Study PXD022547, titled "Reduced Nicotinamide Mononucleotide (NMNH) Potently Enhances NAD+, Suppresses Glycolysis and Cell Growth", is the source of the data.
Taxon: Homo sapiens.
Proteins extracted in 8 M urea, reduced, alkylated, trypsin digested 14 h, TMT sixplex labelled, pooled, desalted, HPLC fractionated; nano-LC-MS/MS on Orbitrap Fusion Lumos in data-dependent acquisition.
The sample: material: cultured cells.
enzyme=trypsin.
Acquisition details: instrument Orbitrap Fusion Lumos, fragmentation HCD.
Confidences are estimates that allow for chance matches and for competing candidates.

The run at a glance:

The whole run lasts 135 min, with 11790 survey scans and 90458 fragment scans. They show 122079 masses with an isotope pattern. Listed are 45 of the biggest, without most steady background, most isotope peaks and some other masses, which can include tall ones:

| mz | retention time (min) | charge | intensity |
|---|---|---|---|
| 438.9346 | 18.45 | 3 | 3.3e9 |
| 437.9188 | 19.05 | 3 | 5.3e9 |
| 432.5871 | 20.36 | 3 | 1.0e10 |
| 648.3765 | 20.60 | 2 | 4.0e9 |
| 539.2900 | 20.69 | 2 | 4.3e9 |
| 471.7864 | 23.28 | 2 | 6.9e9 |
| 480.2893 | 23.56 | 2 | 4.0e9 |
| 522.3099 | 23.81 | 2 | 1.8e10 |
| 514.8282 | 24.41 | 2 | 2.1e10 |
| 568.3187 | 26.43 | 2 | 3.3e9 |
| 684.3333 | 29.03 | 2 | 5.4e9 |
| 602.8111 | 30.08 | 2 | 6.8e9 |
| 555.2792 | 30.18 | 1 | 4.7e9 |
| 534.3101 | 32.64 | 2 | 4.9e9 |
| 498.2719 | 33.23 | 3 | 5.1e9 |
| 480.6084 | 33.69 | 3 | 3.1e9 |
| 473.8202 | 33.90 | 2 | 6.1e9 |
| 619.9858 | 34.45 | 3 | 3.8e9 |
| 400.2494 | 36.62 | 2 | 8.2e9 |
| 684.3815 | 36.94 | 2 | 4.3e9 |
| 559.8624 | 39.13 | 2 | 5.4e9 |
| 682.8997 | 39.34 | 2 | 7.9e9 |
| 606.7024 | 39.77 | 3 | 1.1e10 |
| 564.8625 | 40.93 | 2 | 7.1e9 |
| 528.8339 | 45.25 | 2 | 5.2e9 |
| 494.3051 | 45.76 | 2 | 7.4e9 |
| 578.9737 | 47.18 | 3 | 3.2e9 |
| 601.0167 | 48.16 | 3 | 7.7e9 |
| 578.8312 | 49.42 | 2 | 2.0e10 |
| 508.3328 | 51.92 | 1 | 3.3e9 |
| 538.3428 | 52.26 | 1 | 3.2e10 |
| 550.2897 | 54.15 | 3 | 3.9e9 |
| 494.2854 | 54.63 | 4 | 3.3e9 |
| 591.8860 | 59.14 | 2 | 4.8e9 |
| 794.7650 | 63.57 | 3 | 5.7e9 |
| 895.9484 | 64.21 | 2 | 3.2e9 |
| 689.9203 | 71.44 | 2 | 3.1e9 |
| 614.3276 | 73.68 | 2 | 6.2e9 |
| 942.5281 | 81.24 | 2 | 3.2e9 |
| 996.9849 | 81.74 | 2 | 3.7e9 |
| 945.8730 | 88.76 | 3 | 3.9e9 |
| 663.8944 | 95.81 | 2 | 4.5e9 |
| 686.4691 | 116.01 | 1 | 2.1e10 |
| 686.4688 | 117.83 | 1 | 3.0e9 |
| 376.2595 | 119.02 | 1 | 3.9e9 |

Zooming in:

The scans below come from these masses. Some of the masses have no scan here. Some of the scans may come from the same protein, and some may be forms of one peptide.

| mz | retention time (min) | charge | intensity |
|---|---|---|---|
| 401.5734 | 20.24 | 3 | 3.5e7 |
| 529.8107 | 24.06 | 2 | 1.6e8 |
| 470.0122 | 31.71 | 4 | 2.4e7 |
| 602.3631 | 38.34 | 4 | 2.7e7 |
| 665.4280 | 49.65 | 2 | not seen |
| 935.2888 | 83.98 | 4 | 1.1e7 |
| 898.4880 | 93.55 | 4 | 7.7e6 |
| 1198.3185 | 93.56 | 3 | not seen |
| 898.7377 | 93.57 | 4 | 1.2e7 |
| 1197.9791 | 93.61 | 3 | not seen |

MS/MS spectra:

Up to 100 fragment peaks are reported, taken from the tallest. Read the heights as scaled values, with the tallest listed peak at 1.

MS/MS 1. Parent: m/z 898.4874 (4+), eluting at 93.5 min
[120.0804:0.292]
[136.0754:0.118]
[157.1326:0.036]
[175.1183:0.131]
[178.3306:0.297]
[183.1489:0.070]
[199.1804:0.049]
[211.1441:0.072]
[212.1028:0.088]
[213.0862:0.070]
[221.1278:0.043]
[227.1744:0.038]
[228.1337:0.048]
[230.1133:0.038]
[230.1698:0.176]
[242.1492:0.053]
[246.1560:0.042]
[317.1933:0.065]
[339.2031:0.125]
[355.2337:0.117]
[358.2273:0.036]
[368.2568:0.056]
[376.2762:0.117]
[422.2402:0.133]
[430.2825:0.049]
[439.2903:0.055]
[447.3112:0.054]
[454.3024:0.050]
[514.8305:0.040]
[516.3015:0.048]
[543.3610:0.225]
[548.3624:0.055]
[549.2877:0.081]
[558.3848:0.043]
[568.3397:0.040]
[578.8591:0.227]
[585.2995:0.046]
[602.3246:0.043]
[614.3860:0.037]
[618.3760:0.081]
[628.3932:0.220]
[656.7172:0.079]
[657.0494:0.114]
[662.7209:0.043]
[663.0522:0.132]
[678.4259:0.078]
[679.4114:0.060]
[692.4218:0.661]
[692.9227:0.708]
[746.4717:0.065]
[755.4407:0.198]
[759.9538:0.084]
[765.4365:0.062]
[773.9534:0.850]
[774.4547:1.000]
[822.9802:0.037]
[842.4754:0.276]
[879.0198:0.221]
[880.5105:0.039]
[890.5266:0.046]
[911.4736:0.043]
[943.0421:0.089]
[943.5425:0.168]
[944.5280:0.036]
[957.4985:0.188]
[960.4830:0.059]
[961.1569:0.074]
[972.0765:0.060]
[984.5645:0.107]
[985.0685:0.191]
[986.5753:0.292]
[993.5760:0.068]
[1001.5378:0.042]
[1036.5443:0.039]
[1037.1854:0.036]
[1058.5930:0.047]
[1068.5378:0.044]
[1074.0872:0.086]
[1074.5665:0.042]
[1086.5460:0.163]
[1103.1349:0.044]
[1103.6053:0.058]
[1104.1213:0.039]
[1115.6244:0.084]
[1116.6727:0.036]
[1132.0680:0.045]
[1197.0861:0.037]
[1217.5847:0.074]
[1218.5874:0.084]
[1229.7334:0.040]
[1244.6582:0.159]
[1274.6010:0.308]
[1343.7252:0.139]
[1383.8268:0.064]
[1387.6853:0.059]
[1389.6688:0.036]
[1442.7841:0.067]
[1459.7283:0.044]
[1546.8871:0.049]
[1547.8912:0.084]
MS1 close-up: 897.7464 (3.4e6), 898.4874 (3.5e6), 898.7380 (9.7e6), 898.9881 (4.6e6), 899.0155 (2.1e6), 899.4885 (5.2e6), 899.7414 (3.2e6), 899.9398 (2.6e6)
Fragment annotation: imm(F) (120.0804) | imm(Y) (136.0754) | y1 (175.1183) | PL-CO internal (183.1489) | LL-CO internal (199.1804) | PL internal (211.1441) | QT-H2O internal (212.1028) | PD internal (213.0862) | LL internal (227.1744) | QV internal (228.1337) | QT internal (230.1133) | whole tag (230.1698) | LQ internal (242.1492) | y2 (246.1560) | y3 (317.1933) | PLQ internal (339.2031) | b1 (358.2273) | y4 (430.2825) | b5^2+ (514.8305) | y5 (543.3610) | b6^2+ (578.8591) | b7^2+ (628.3932) | b8^2+ (692.4218) | b8^2+ M+1 (692.9227) | y7 (755.4407) | b9-NH3^2+ (765.4365) | b9^2+ (773.9534) | b9^2+ M+1 (774.4547) | y8 (842.4754) | b11^2+ (879.0198) | b12^2+ (943.0421) | b12^2+ M+1 (943.5425) | y9 (957.4985) | b13-H2O^2+ (984.5645) | b13-NH3^2+ (985.0685) | b13^2+ (993.5760) | b14-NH3^2+ (1058.5930) | y10-H2O (1068.5378) | y10 (1086.5460) | y11 (1217.5847) | y11 M+1 (1218.5874) | y12 (1274.6010) | b8 (1383.8268) | y13 (1387.6853) | b9 (1546.8871) | b9 M+1 (1547.8912)
Match: [+229.1629]-QLK[+229.1629]EAQVQYPLQTFAIGMEDSPDLLAAR, 99%
Protein: Asparagine synthetase [glutamine-hydrolyzing] (ASNS, P08243)

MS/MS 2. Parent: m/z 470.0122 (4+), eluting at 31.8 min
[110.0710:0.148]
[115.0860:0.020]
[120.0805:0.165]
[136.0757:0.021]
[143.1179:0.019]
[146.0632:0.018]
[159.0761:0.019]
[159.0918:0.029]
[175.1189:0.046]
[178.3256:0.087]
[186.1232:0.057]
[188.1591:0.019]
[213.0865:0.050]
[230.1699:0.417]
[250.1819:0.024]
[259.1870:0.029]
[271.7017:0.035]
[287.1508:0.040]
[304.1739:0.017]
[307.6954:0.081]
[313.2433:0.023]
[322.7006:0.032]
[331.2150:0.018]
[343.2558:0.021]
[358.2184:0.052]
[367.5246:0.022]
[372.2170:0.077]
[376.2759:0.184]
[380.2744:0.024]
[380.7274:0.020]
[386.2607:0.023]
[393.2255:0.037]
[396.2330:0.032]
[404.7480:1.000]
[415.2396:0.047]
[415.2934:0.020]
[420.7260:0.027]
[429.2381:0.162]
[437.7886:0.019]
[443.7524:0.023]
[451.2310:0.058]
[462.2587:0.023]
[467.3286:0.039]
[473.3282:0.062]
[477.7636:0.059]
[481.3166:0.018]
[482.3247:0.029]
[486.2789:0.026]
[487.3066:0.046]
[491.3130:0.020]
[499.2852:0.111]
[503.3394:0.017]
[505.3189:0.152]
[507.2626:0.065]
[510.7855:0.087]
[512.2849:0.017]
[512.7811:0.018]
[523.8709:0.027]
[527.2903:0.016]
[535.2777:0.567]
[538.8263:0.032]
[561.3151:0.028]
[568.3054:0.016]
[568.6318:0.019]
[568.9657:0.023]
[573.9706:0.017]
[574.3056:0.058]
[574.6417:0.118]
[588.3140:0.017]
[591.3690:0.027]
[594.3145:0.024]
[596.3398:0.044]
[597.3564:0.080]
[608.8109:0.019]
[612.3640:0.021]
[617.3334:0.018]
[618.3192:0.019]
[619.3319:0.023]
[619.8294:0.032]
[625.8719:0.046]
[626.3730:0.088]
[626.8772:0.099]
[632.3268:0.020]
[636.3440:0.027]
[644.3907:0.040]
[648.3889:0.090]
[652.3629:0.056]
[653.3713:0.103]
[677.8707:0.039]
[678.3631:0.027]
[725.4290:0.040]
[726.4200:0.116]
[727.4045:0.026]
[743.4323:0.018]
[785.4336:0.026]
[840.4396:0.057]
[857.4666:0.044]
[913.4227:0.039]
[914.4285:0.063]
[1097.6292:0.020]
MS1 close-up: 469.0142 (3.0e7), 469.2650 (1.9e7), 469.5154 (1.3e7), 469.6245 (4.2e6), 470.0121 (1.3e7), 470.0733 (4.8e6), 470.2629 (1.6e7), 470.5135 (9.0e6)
Fragment annotation: imm(F) (120.0805) | PD internal (213.0865) | whole tag (230.1699) | b2^2+ (250.1819) | b3^2+ (307.6954) | y3-NH3^2+ (322.7006) | y3^2+ (331.2150) | b1 (343.2558) | b4^2+ (372.2170) | y1 (376.2759) | y4-NH3^2+ (396.2330) | y4^2+ (404.7480) | b5-NH3^2+ (420.7260) | b5^2+ (429.2381) | y5^2+ (462.2587) | b6^2+ (477.7636) | b2-NH3 (482.3247) | y2-H2O (487.3066) | y2 (505.3189) | y6^2+ (510.7855) | b7^2+ (535.2777) | b3-NH3 (597.3564) | b8^2+ (608.8109) | y8^2+ (632.3268) | y3-NH3 (644.3907) | b4 (743.4323) | b5-NH3 (840.4396) | b5 (857.4666)
Match: [+229.1629]-LRDENPDFREK[+229.1629], 99%
Protein: Fatty acyl-CoA reductase 1 (FAR1, Q8WVX9)

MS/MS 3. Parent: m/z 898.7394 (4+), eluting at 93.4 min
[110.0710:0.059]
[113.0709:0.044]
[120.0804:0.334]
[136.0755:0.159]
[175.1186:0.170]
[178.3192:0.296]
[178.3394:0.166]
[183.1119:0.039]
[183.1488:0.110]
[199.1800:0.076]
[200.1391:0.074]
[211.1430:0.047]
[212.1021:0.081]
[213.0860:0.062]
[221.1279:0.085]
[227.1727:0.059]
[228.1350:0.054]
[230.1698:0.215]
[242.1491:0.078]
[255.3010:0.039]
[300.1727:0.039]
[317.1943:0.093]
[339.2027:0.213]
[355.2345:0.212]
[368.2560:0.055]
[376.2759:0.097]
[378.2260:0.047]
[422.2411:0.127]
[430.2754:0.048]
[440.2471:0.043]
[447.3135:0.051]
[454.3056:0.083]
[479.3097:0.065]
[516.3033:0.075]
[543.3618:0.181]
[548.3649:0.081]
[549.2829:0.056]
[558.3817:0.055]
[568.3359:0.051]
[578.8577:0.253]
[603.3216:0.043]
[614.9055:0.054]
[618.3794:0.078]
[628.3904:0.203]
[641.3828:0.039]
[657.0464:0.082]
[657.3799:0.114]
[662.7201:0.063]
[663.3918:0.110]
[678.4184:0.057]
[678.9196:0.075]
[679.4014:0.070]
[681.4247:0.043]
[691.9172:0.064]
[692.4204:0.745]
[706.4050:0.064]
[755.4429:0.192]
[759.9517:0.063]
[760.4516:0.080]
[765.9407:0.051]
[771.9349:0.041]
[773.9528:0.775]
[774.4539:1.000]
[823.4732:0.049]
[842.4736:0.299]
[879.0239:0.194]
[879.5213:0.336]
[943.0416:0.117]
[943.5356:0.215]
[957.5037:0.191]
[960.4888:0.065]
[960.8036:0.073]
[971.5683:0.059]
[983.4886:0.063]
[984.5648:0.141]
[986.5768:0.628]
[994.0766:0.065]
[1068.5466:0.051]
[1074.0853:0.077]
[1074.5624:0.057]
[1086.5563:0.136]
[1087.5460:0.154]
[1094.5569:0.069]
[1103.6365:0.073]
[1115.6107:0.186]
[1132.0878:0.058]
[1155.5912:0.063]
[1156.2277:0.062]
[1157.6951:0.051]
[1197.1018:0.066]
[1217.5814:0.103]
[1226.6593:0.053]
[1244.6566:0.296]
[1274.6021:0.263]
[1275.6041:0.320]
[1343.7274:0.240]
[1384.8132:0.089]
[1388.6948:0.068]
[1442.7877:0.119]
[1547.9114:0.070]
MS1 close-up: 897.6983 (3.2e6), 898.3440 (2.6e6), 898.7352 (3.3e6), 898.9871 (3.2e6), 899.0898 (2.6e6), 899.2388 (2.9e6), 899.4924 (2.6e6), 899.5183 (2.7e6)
Fragment annotation: imm(F) (120.0804) | imm(Y) (136.0755) | y1 (175.1186) | whole tag (230.1698) | AIG internal (242.1491) | y3 (317.1943) | PLQ internal (339.2027) | y7^2+ (378.2260) | y4 (430.2754) | PLQT internal (440.2471) | b4^2+ (479.3097) | y5 (543.3618) | b6^2+ (578.8577) | b7^2+ (628.3904) | b8^2+ (692.4204) | y7 (755.4429) | b9^2+ (773.9528) | b9^2+ M+1 (774.4539) | y8 (842.4736) | b11^2+ (879.0239) | b11^2+ M+1 (879.5213) | b12^2+ (943.0416) | b12^2+ M+1 (943.5356) | y9 (957.5037) | b13-H2O^2+ (984.5648) | y11 (1217.5814) | y12 (1274.6021) | y12 M+1 (1275.6041)
Match: [+229.1629]-QLK[+229.1629]EAQVQYPLQTFAIGMEDSPDLLAAR as its M+1 isotope, 98%
Protein: Asparagine synthetase [glutamine-hydrolyzing] (ASNS, P08243)

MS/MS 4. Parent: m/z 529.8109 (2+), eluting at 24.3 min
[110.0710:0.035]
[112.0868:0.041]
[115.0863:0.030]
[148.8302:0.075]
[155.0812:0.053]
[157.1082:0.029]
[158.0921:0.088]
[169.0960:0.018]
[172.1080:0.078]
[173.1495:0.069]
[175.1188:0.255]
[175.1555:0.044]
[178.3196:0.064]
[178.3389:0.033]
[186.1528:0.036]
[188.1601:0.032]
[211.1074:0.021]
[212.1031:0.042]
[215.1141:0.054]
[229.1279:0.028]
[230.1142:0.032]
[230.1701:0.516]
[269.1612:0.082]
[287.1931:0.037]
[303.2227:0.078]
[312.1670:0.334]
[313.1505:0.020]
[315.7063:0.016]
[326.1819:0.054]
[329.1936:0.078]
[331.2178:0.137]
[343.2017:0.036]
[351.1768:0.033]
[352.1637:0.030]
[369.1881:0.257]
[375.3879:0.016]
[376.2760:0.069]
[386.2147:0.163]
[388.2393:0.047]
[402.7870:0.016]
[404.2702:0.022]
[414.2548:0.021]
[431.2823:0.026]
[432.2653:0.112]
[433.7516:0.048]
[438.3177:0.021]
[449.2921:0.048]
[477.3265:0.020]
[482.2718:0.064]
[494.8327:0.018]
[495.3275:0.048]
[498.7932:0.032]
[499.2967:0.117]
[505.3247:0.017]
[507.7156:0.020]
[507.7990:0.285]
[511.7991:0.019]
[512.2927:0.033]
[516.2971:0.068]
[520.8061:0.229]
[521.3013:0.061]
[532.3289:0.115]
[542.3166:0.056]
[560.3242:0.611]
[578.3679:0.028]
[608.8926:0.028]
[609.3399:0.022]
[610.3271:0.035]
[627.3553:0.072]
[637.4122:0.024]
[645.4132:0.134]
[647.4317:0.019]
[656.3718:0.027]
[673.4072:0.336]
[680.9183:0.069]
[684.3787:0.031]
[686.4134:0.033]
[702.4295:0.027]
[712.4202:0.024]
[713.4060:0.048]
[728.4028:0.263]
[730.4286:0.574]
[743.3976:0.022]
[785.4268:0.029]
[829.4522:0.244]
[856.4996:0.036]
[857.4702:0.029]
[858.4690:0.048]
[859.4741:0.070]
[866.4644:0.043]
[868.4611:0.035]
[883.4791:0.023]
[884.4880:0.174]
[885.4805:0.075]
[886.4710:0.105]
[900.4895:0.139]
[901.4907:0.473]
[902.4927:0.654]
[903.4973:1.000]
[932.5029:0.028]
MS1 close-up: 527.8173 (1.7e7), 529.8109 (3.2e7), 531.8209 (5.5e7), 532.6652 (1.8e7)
Fragment annotation: imm(R-NH3) (112.0868) | GP internal (155.0812) | y1-H2O (157.1082) | y1-NH3 (158.0921) | y1 (175.1188) | GPG internal (212.1031) | y2-NH3 (215.1141) | TQ internal (230.1142) | whole tag (230.1701) | a1 (303.2227) | y3-NH3 (312.1670) | y3 (329.1936) | b1 (331.2178) | y4-NH3 (369.1881) | y4 (386.2147) | a2 (404.2702) | b2-H2O (414.2548) | b2 (432.2653) | y5-NH3 (482.2718) | y5 (499.2967) | p-H2O^2+ (520.8061) | p-NH3^2+ (521.3013) | a3 (532.3289) | b3-H2O (542.3166) | b3 (560.3242) | y6-NH3 (610.3271) | y6 (627.3553) | a4 (645.4132) | b4 (673.4072) | a5 (702.4295) | b5-H2O (712.4202) | b5-NH3 (713.4060) | y7 (728.4028) | b5 (730.4286)
Match: [+229.1629]-TTQLGPGR, 99%
Protein: DnaJ homolog subfamily B member 11 (DNAJB11, Q9UBS4) (or a close relative)

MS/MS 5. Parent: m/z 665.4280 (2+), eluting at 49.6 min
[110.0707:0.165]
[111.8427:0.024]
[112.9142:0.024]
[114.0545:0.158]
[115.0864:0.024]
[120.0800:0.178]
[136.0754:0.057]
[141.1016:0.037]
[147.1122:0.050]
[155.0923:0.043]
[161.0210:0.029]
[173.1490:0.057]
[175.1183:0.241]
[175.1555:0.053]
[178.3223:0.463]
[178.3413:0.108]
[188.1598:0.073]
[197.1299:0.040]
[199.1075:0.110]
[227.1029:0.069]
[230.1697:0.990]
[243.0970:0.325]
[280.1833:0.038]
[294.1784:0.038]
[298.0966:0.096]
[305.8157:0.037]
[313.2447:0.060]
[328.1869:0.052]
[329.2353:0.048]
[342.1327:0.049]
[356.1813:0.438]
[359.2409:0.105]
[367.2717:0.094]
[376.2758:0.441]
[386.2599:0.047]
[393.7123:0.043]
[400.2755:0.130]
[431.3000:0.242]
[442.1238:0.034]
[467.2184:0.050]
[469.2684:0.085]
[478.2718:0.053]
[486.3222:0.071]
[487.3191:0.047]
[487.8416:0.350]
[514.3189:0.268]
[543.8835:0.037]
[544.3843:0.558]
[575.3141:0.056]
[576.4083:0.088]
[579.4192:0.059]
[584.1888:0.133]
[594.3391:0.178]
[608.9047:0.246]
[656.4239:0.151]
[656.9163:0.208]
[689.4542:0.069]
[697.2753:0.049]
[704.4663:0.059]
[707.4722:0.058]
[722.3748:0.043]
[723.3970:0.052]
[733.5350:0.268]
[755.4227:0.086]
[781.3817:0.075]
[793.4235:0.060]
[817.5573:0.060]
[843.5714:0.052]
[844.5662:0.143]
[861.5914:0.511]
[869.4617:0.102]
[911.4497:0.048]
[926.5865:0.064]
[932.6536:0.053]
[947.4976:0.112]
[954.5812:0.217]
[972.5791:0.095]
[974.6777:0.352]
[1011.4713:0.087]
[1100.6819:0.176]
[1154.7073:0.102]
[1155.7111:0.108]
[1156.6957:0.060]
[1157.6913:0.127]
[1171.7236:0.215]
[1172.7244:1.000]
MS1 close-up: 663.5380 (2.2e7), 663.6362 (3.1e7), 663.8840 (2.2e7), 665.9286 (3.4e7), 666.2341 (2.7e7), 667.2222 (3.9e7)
Fragment annotation: b1 (114.0545) | whole tag (230.1697) | b2 (243.0970) | a3 (328.1869) | b3 (356.1813) | y1 (376.2758) | b4 (469.2684) | y4^2+ (487.8416) | y5^2+ (544.3843) | y6^2+ (608.9047) | p-H2O^2+ (656.4239) | p-NH3^2+ (656.9163) | y2 (733.5350) | y3-NH3 (844.5662) | y3 (861.5914) | a6 (926.5865) | b6 (954.5812) | y4 (974.6777)
Match: [+42.0106]-AELIQK[+229.1629]K[+229.1629], 65% or [+42.0106]-AEILQK[+229.1629]K[+229.1629], 35%
Protein: Prefoldin subunit 6 (PFDN6, O15212) (or a close relative)

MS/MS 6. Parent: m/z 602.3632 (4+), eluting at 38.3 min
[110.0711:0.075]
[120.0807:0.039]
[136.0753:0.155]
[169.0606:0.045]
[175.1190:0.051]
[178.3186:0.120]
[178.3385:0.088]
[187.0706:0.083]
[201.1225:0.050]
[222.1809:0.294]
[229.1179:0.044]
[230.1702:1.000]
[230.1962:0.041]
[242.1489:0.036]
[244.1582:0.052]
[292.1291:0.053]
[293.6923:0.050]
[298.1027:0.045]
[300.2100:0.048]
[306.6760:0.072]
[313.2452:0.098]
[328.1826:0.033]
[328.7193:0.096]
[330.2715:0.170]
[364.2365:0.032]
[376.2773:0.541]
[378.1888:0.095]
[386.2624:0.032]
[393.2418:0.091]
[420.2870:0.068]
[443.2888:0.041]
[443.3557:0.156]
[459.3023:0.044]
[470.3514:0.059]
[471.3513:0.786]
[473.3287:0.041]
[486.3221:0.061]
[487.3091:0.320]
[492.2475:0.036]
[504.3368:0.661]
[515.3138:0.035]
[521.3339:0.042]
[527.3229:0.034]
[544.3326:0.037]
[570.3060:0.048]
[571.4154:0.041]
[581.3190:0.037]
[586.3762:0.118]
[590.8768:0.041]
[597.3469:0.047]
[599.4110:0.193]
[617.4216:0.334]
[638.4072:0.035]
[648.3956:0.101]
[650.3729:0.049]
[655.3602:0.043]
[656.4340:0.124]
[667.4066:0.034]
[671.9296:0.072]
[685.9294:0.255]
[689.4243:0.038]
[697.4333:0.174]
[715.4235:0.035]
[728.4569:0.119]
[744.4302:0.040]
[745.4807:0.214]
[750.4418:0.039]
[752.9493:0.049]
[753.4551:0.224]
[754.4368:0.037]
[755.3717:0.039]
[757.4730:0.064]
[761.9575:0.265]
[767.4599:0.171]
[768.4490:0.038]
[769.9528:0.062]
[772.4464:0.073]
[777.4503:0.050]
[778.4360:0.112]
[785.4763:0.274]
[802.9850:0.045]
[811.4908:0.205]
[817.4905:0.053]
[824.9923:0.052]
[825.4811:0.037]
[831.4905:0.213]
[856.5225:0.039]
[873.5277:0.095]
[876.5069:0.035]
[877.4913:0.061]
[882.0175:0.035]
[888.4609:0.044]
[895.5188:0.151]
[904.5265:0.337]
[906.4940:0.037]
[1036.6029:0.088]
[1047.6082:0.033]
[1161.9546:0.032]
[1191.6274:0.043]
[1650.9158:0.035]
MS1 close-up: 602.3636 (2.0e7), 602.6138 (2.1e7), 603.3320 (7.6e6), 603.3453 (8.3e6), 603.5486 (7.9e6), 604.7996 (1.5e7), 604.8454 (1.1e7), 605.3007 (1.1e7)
Fragment annotation: imm(Y) (136.0753) | GE-H2O internal (169.0606) | GE internal (187.0706) | EV-CO internal (201.1225) | EV internal (229.1179) | whole tag (230.1702) | LQ internal (242.1489) | y2-NH3^2+ (244.1582) | YQ internal (292.1291) | b3^2+ (300.2100) | b4^2+ (328.7193) | a1 (330.2715) | y1 (376.2773) | b5^2+ (393.2418) | a2 (443.3557) | b2 (471.3513) | y2-NH3 (487.3091) | y2 (504.3368) | K[+229.1629]Y internal (521.3339) | a3 (571.4154) | VEK[+229.1629] internal (586.3762) | b11^3+ (597.3469) | b3 (599.4110) | y3 (617.4216) | EK[+229.1629]Y internal (650.3729) | b4 (656.4340) | b8^2+ (685.9294) | y7^2+ (697.4333) | EVEK[+229.1629] internal (715.4235) | y4-NH3 (728.4569) | y4 (745.4807) | y8-H2O^2+ (752.9493) | y8^2+ (761.9575) | b9^2+ (767.4599) | b5-NH3 (768.4490) | K[+229.1629]YQQ internal (777.4503) | EK[+229.1629]YQ internal (778.4360) | b5 (785.4763) | y9-NH3^2+ (802.9850) | y9^2+ (811.4908) | b10^2+ (831.4905) | b11^2+ (895.5188) | y11^2+ (904.5265) | y6 (1036.6029)
Match: K[+229.1629]LQGEVEK[+229.1629]YQQLQK[+229.1629], 98%
Protein: Prefoldin subunit 6 (PFDN6, O15212)

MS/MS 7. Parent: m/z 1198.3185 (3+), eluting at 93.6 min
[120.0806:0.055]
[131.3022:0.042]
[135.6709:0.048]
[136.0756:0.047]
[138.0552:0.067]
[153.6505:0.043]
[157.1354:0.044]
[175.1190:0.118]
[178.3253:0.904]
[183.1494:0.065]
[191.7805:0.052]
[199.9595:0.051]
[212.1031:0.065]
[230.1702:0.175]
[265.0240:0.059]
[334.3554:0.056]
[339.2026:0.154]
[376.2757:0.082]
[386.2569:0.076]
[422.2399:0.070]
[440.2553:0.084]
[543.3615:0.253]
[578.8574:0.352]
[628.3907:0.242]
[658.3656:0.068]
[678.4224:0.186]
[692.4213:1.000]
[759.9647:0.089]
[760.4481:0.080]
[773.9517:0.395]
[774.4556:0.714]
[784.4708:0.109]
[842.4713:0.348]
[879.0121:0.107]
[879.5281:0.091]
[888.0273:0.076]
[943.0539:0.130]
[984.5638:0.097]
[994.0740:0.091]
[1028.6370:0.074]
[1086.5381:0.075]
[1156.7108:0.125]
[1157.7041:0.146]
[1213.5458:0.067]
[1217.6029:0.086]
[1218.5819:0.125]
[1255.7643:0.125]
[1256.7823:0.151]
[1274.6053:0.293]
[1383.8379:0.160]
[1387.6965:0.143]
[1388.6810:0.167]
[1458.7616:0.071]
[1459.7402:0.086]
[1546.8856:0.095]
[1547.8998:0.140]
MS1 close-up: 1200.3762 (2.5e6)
Fragment annotation: imm(F) (120.0806) | imm(Y) (136.0756) | y1 (175.1190) | whole tag (230.1702) | PLQ internal (339.2026) | y5 (543.3615) | b6^2+ (578.8574) | b7^2+ (628.3907) | b8^2+ (692.4213) | b9^2+ (773.9517) | b9^2+ M+1 (774.4556) | y8 (842.4713) | b11^2+ (879.0121) | b12^2+ (943.0539) | b13-H2O^2+ (984.5638) | b5 (1028.6370) | y10 (1086.5381) | b6 (1156.7108) | b6 M+1 (1157.7041) | b7 (1255.7643) | y12 (1274.6053) | b8 (1383.8379) | y13 (1387.6965) | b22-NH3^2+ (1458.7616) | b9 (1546.8856) | b9 M+1 (1547.8998)
Match: [+229.1629]-QLK[+229.1629]EAQVQYPLQTFAIGMEDSPDLLAAR as its M+2 isotope, 99%
Protein: Asparagine synthetase [glutamine-hydrolyzing] (ASNS, P08243)

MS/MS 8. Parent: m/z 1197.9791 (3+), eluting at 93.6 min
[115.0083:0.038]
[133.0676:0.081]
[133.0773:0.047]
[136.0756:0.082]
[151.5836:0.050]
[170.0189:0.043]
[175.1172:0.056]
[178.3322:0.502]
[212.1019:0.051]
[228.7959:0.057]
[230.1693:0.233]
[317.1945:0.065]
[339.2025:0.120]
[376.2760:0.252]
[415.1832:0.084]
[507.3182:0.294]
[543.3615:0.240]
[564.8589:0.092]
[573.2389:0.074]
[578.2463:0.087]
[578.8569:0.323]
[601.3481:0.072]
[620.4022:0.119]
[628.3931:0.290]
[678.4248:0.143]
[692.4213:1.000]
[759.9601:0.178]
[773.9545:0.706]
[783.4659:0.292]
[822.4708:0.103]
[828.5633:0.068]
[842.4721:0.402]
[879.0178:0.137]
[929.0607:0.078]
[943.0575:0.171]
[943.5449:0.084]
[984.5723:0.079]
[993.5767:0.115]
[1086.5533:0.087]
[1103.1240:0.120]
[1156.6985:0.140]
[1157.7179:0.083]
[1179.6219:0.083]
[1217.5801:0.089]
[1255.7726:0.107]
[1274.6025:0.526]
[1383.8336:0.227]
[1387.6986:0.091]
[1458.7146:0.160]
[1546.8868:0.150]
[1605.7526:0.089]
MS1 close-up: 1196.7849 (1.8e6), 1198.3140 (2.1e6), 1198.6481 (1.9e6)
Fragment annotation: imm(Y) (136.0756) | y1 (175.1172) | whole tag (230.1693) | y3 (317.1945) | PLQ internal (339.2025) | y5 (543.3615) | b6^2+ (578.8569) | b7^2+ (628.3931) | b8^2+ (692.4213) | b9^2+ (773.9545) | b10^2+ (822.4708) | b3 (828.5633) | y8 (842.4721) | b11^2+ (879.0178) | b12^2+ (943.0575) | b13-H2O^2+ (984.5723) | b13^2+ (993.5767) | y10 (1086.5533) | b6 (1156.6985) | y11 (1217.5801) | b7 (1255.7726) | y12 (1274.6025) | b8 (1383.8336) | y13 (1387.6986) | y14 (1458.7146) | b9 (1546.8868)
Match: [+229.1629]-QLK[+229.1629]EAQVQYPLQTFAIGMEDSPDLLAAR as its M+1 isotope, 95%
Protein: Asparagine synthetase [glutamine-hydrolyzing] (ASNS, P08243)

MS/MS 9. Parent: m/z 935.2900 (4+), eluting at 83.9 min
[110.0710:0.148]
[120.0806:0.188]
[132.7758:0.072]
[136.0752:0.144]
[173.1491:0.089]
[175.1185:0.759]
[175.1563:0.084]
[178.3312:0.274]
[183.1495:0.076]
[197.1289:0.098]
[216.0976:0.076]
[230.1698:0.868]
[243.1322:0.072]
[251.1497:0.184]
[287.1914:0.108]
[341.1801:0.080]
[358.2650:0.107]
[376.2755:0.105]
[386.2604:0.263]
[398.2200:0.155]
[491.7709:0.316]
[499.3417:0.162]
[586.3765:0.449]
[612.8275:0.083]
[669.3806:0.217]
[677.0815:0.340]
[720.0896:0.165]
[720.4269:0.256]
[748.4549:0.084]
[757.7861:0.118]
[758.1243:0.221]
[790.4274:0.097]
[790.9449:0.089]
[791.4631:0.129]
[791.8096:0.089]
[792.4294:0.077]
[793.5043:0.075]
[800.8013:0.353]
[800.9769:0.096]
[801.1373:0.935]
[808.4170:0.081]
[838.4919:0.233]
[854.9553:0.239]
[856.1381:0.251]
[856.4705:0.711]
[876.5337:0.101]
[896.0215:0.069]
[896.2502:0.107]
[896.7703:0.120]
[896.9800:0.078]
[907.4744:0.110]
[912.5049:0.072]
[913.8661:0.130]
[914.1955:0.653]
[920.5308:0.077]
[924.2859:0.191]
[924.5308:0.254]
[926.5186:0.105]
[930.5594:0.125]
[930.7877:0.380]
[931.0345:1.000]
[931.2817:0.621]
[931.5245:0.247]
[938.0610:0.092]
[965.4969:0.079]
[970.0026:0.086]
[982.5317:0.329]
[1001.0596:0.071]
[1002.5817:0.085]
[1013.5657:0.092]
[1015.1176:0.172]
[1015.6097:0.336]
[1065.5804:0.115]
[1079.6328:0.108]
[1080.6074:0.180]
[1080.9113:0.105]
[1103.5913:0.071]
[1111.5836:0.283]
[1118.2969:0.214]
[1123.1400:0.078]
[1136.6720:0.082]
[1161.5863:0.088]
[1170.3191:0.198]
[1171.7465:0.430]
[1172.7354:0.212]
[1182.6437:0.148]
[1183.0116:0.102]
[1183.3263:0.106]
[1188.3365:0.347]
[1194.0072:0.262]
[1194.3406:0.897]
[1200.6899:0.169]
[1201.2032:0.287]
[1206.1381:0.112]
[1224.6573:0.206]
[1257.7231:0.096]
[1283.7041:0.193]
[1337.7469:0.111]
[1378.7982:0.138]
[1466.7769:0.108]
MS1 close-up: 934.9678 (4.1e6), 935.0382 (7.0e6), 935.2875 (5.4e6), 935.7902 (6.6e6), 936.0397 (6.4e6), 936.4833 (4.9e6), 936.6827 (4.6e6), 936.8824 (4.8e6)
Fragment annotation: no assignments
Match: unassigned

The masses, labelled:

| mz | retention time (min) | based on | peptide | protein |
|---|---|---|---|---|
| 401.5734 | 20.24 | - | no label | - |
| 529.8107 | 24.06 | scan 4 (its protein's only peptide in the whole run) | [+229.1629]-TTQLGPGR | DNAJB11 (or a close relative) (rests on one peptide) |
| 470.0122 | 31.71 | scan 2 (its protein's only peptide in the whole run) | [+229.1629]-LRDENPDFREK[+229.1629] | FAR1 (rests on one peptide) |
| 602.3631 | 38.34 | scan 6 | K[+229.1629]LQGEVEK[+229.1629]YQQLQK[+229.1629] | PFDN6 |
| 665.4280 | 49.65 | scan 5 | [+42.0106]-AELIQK[+229.1629]K[+229.1629] (I or L uncertain) | PFDN6 (or a close relative) |
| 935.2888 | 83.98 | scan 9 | no label | - |
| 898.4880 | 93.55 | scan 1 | [+229.1629]-QLK[+229.1629]EAQVQYPLQTFAIGMEDSPDLLAAR | ASNS |
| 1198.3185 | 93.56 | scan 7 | [+229.1629]-QLK[+229.1629]EAQVQYPLQTFAIGMEDSPDLLAAR as its M+2 isotope | ASNS |
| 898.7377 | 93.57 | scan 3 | [+229.1629]-QLK[+229.1629]EAQVQYPLQTFAIGMEDSPDLLAAR as its M+1 isotope | ASNS |
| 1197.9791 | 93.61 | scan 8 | [+229.1629]-QLK[+229.1629]EAQVQYPLQTFAIGMEDSPDLLAAR as its M+1 isotope | ASNS |

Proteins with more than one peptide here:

- Scans 5 and 6: 2 peptides of Prefoldin subunit 6 (PFDN6, O15212). These scans cover residues 2-21 of its 129 residues. 1 of the peptides could also come from a close relative.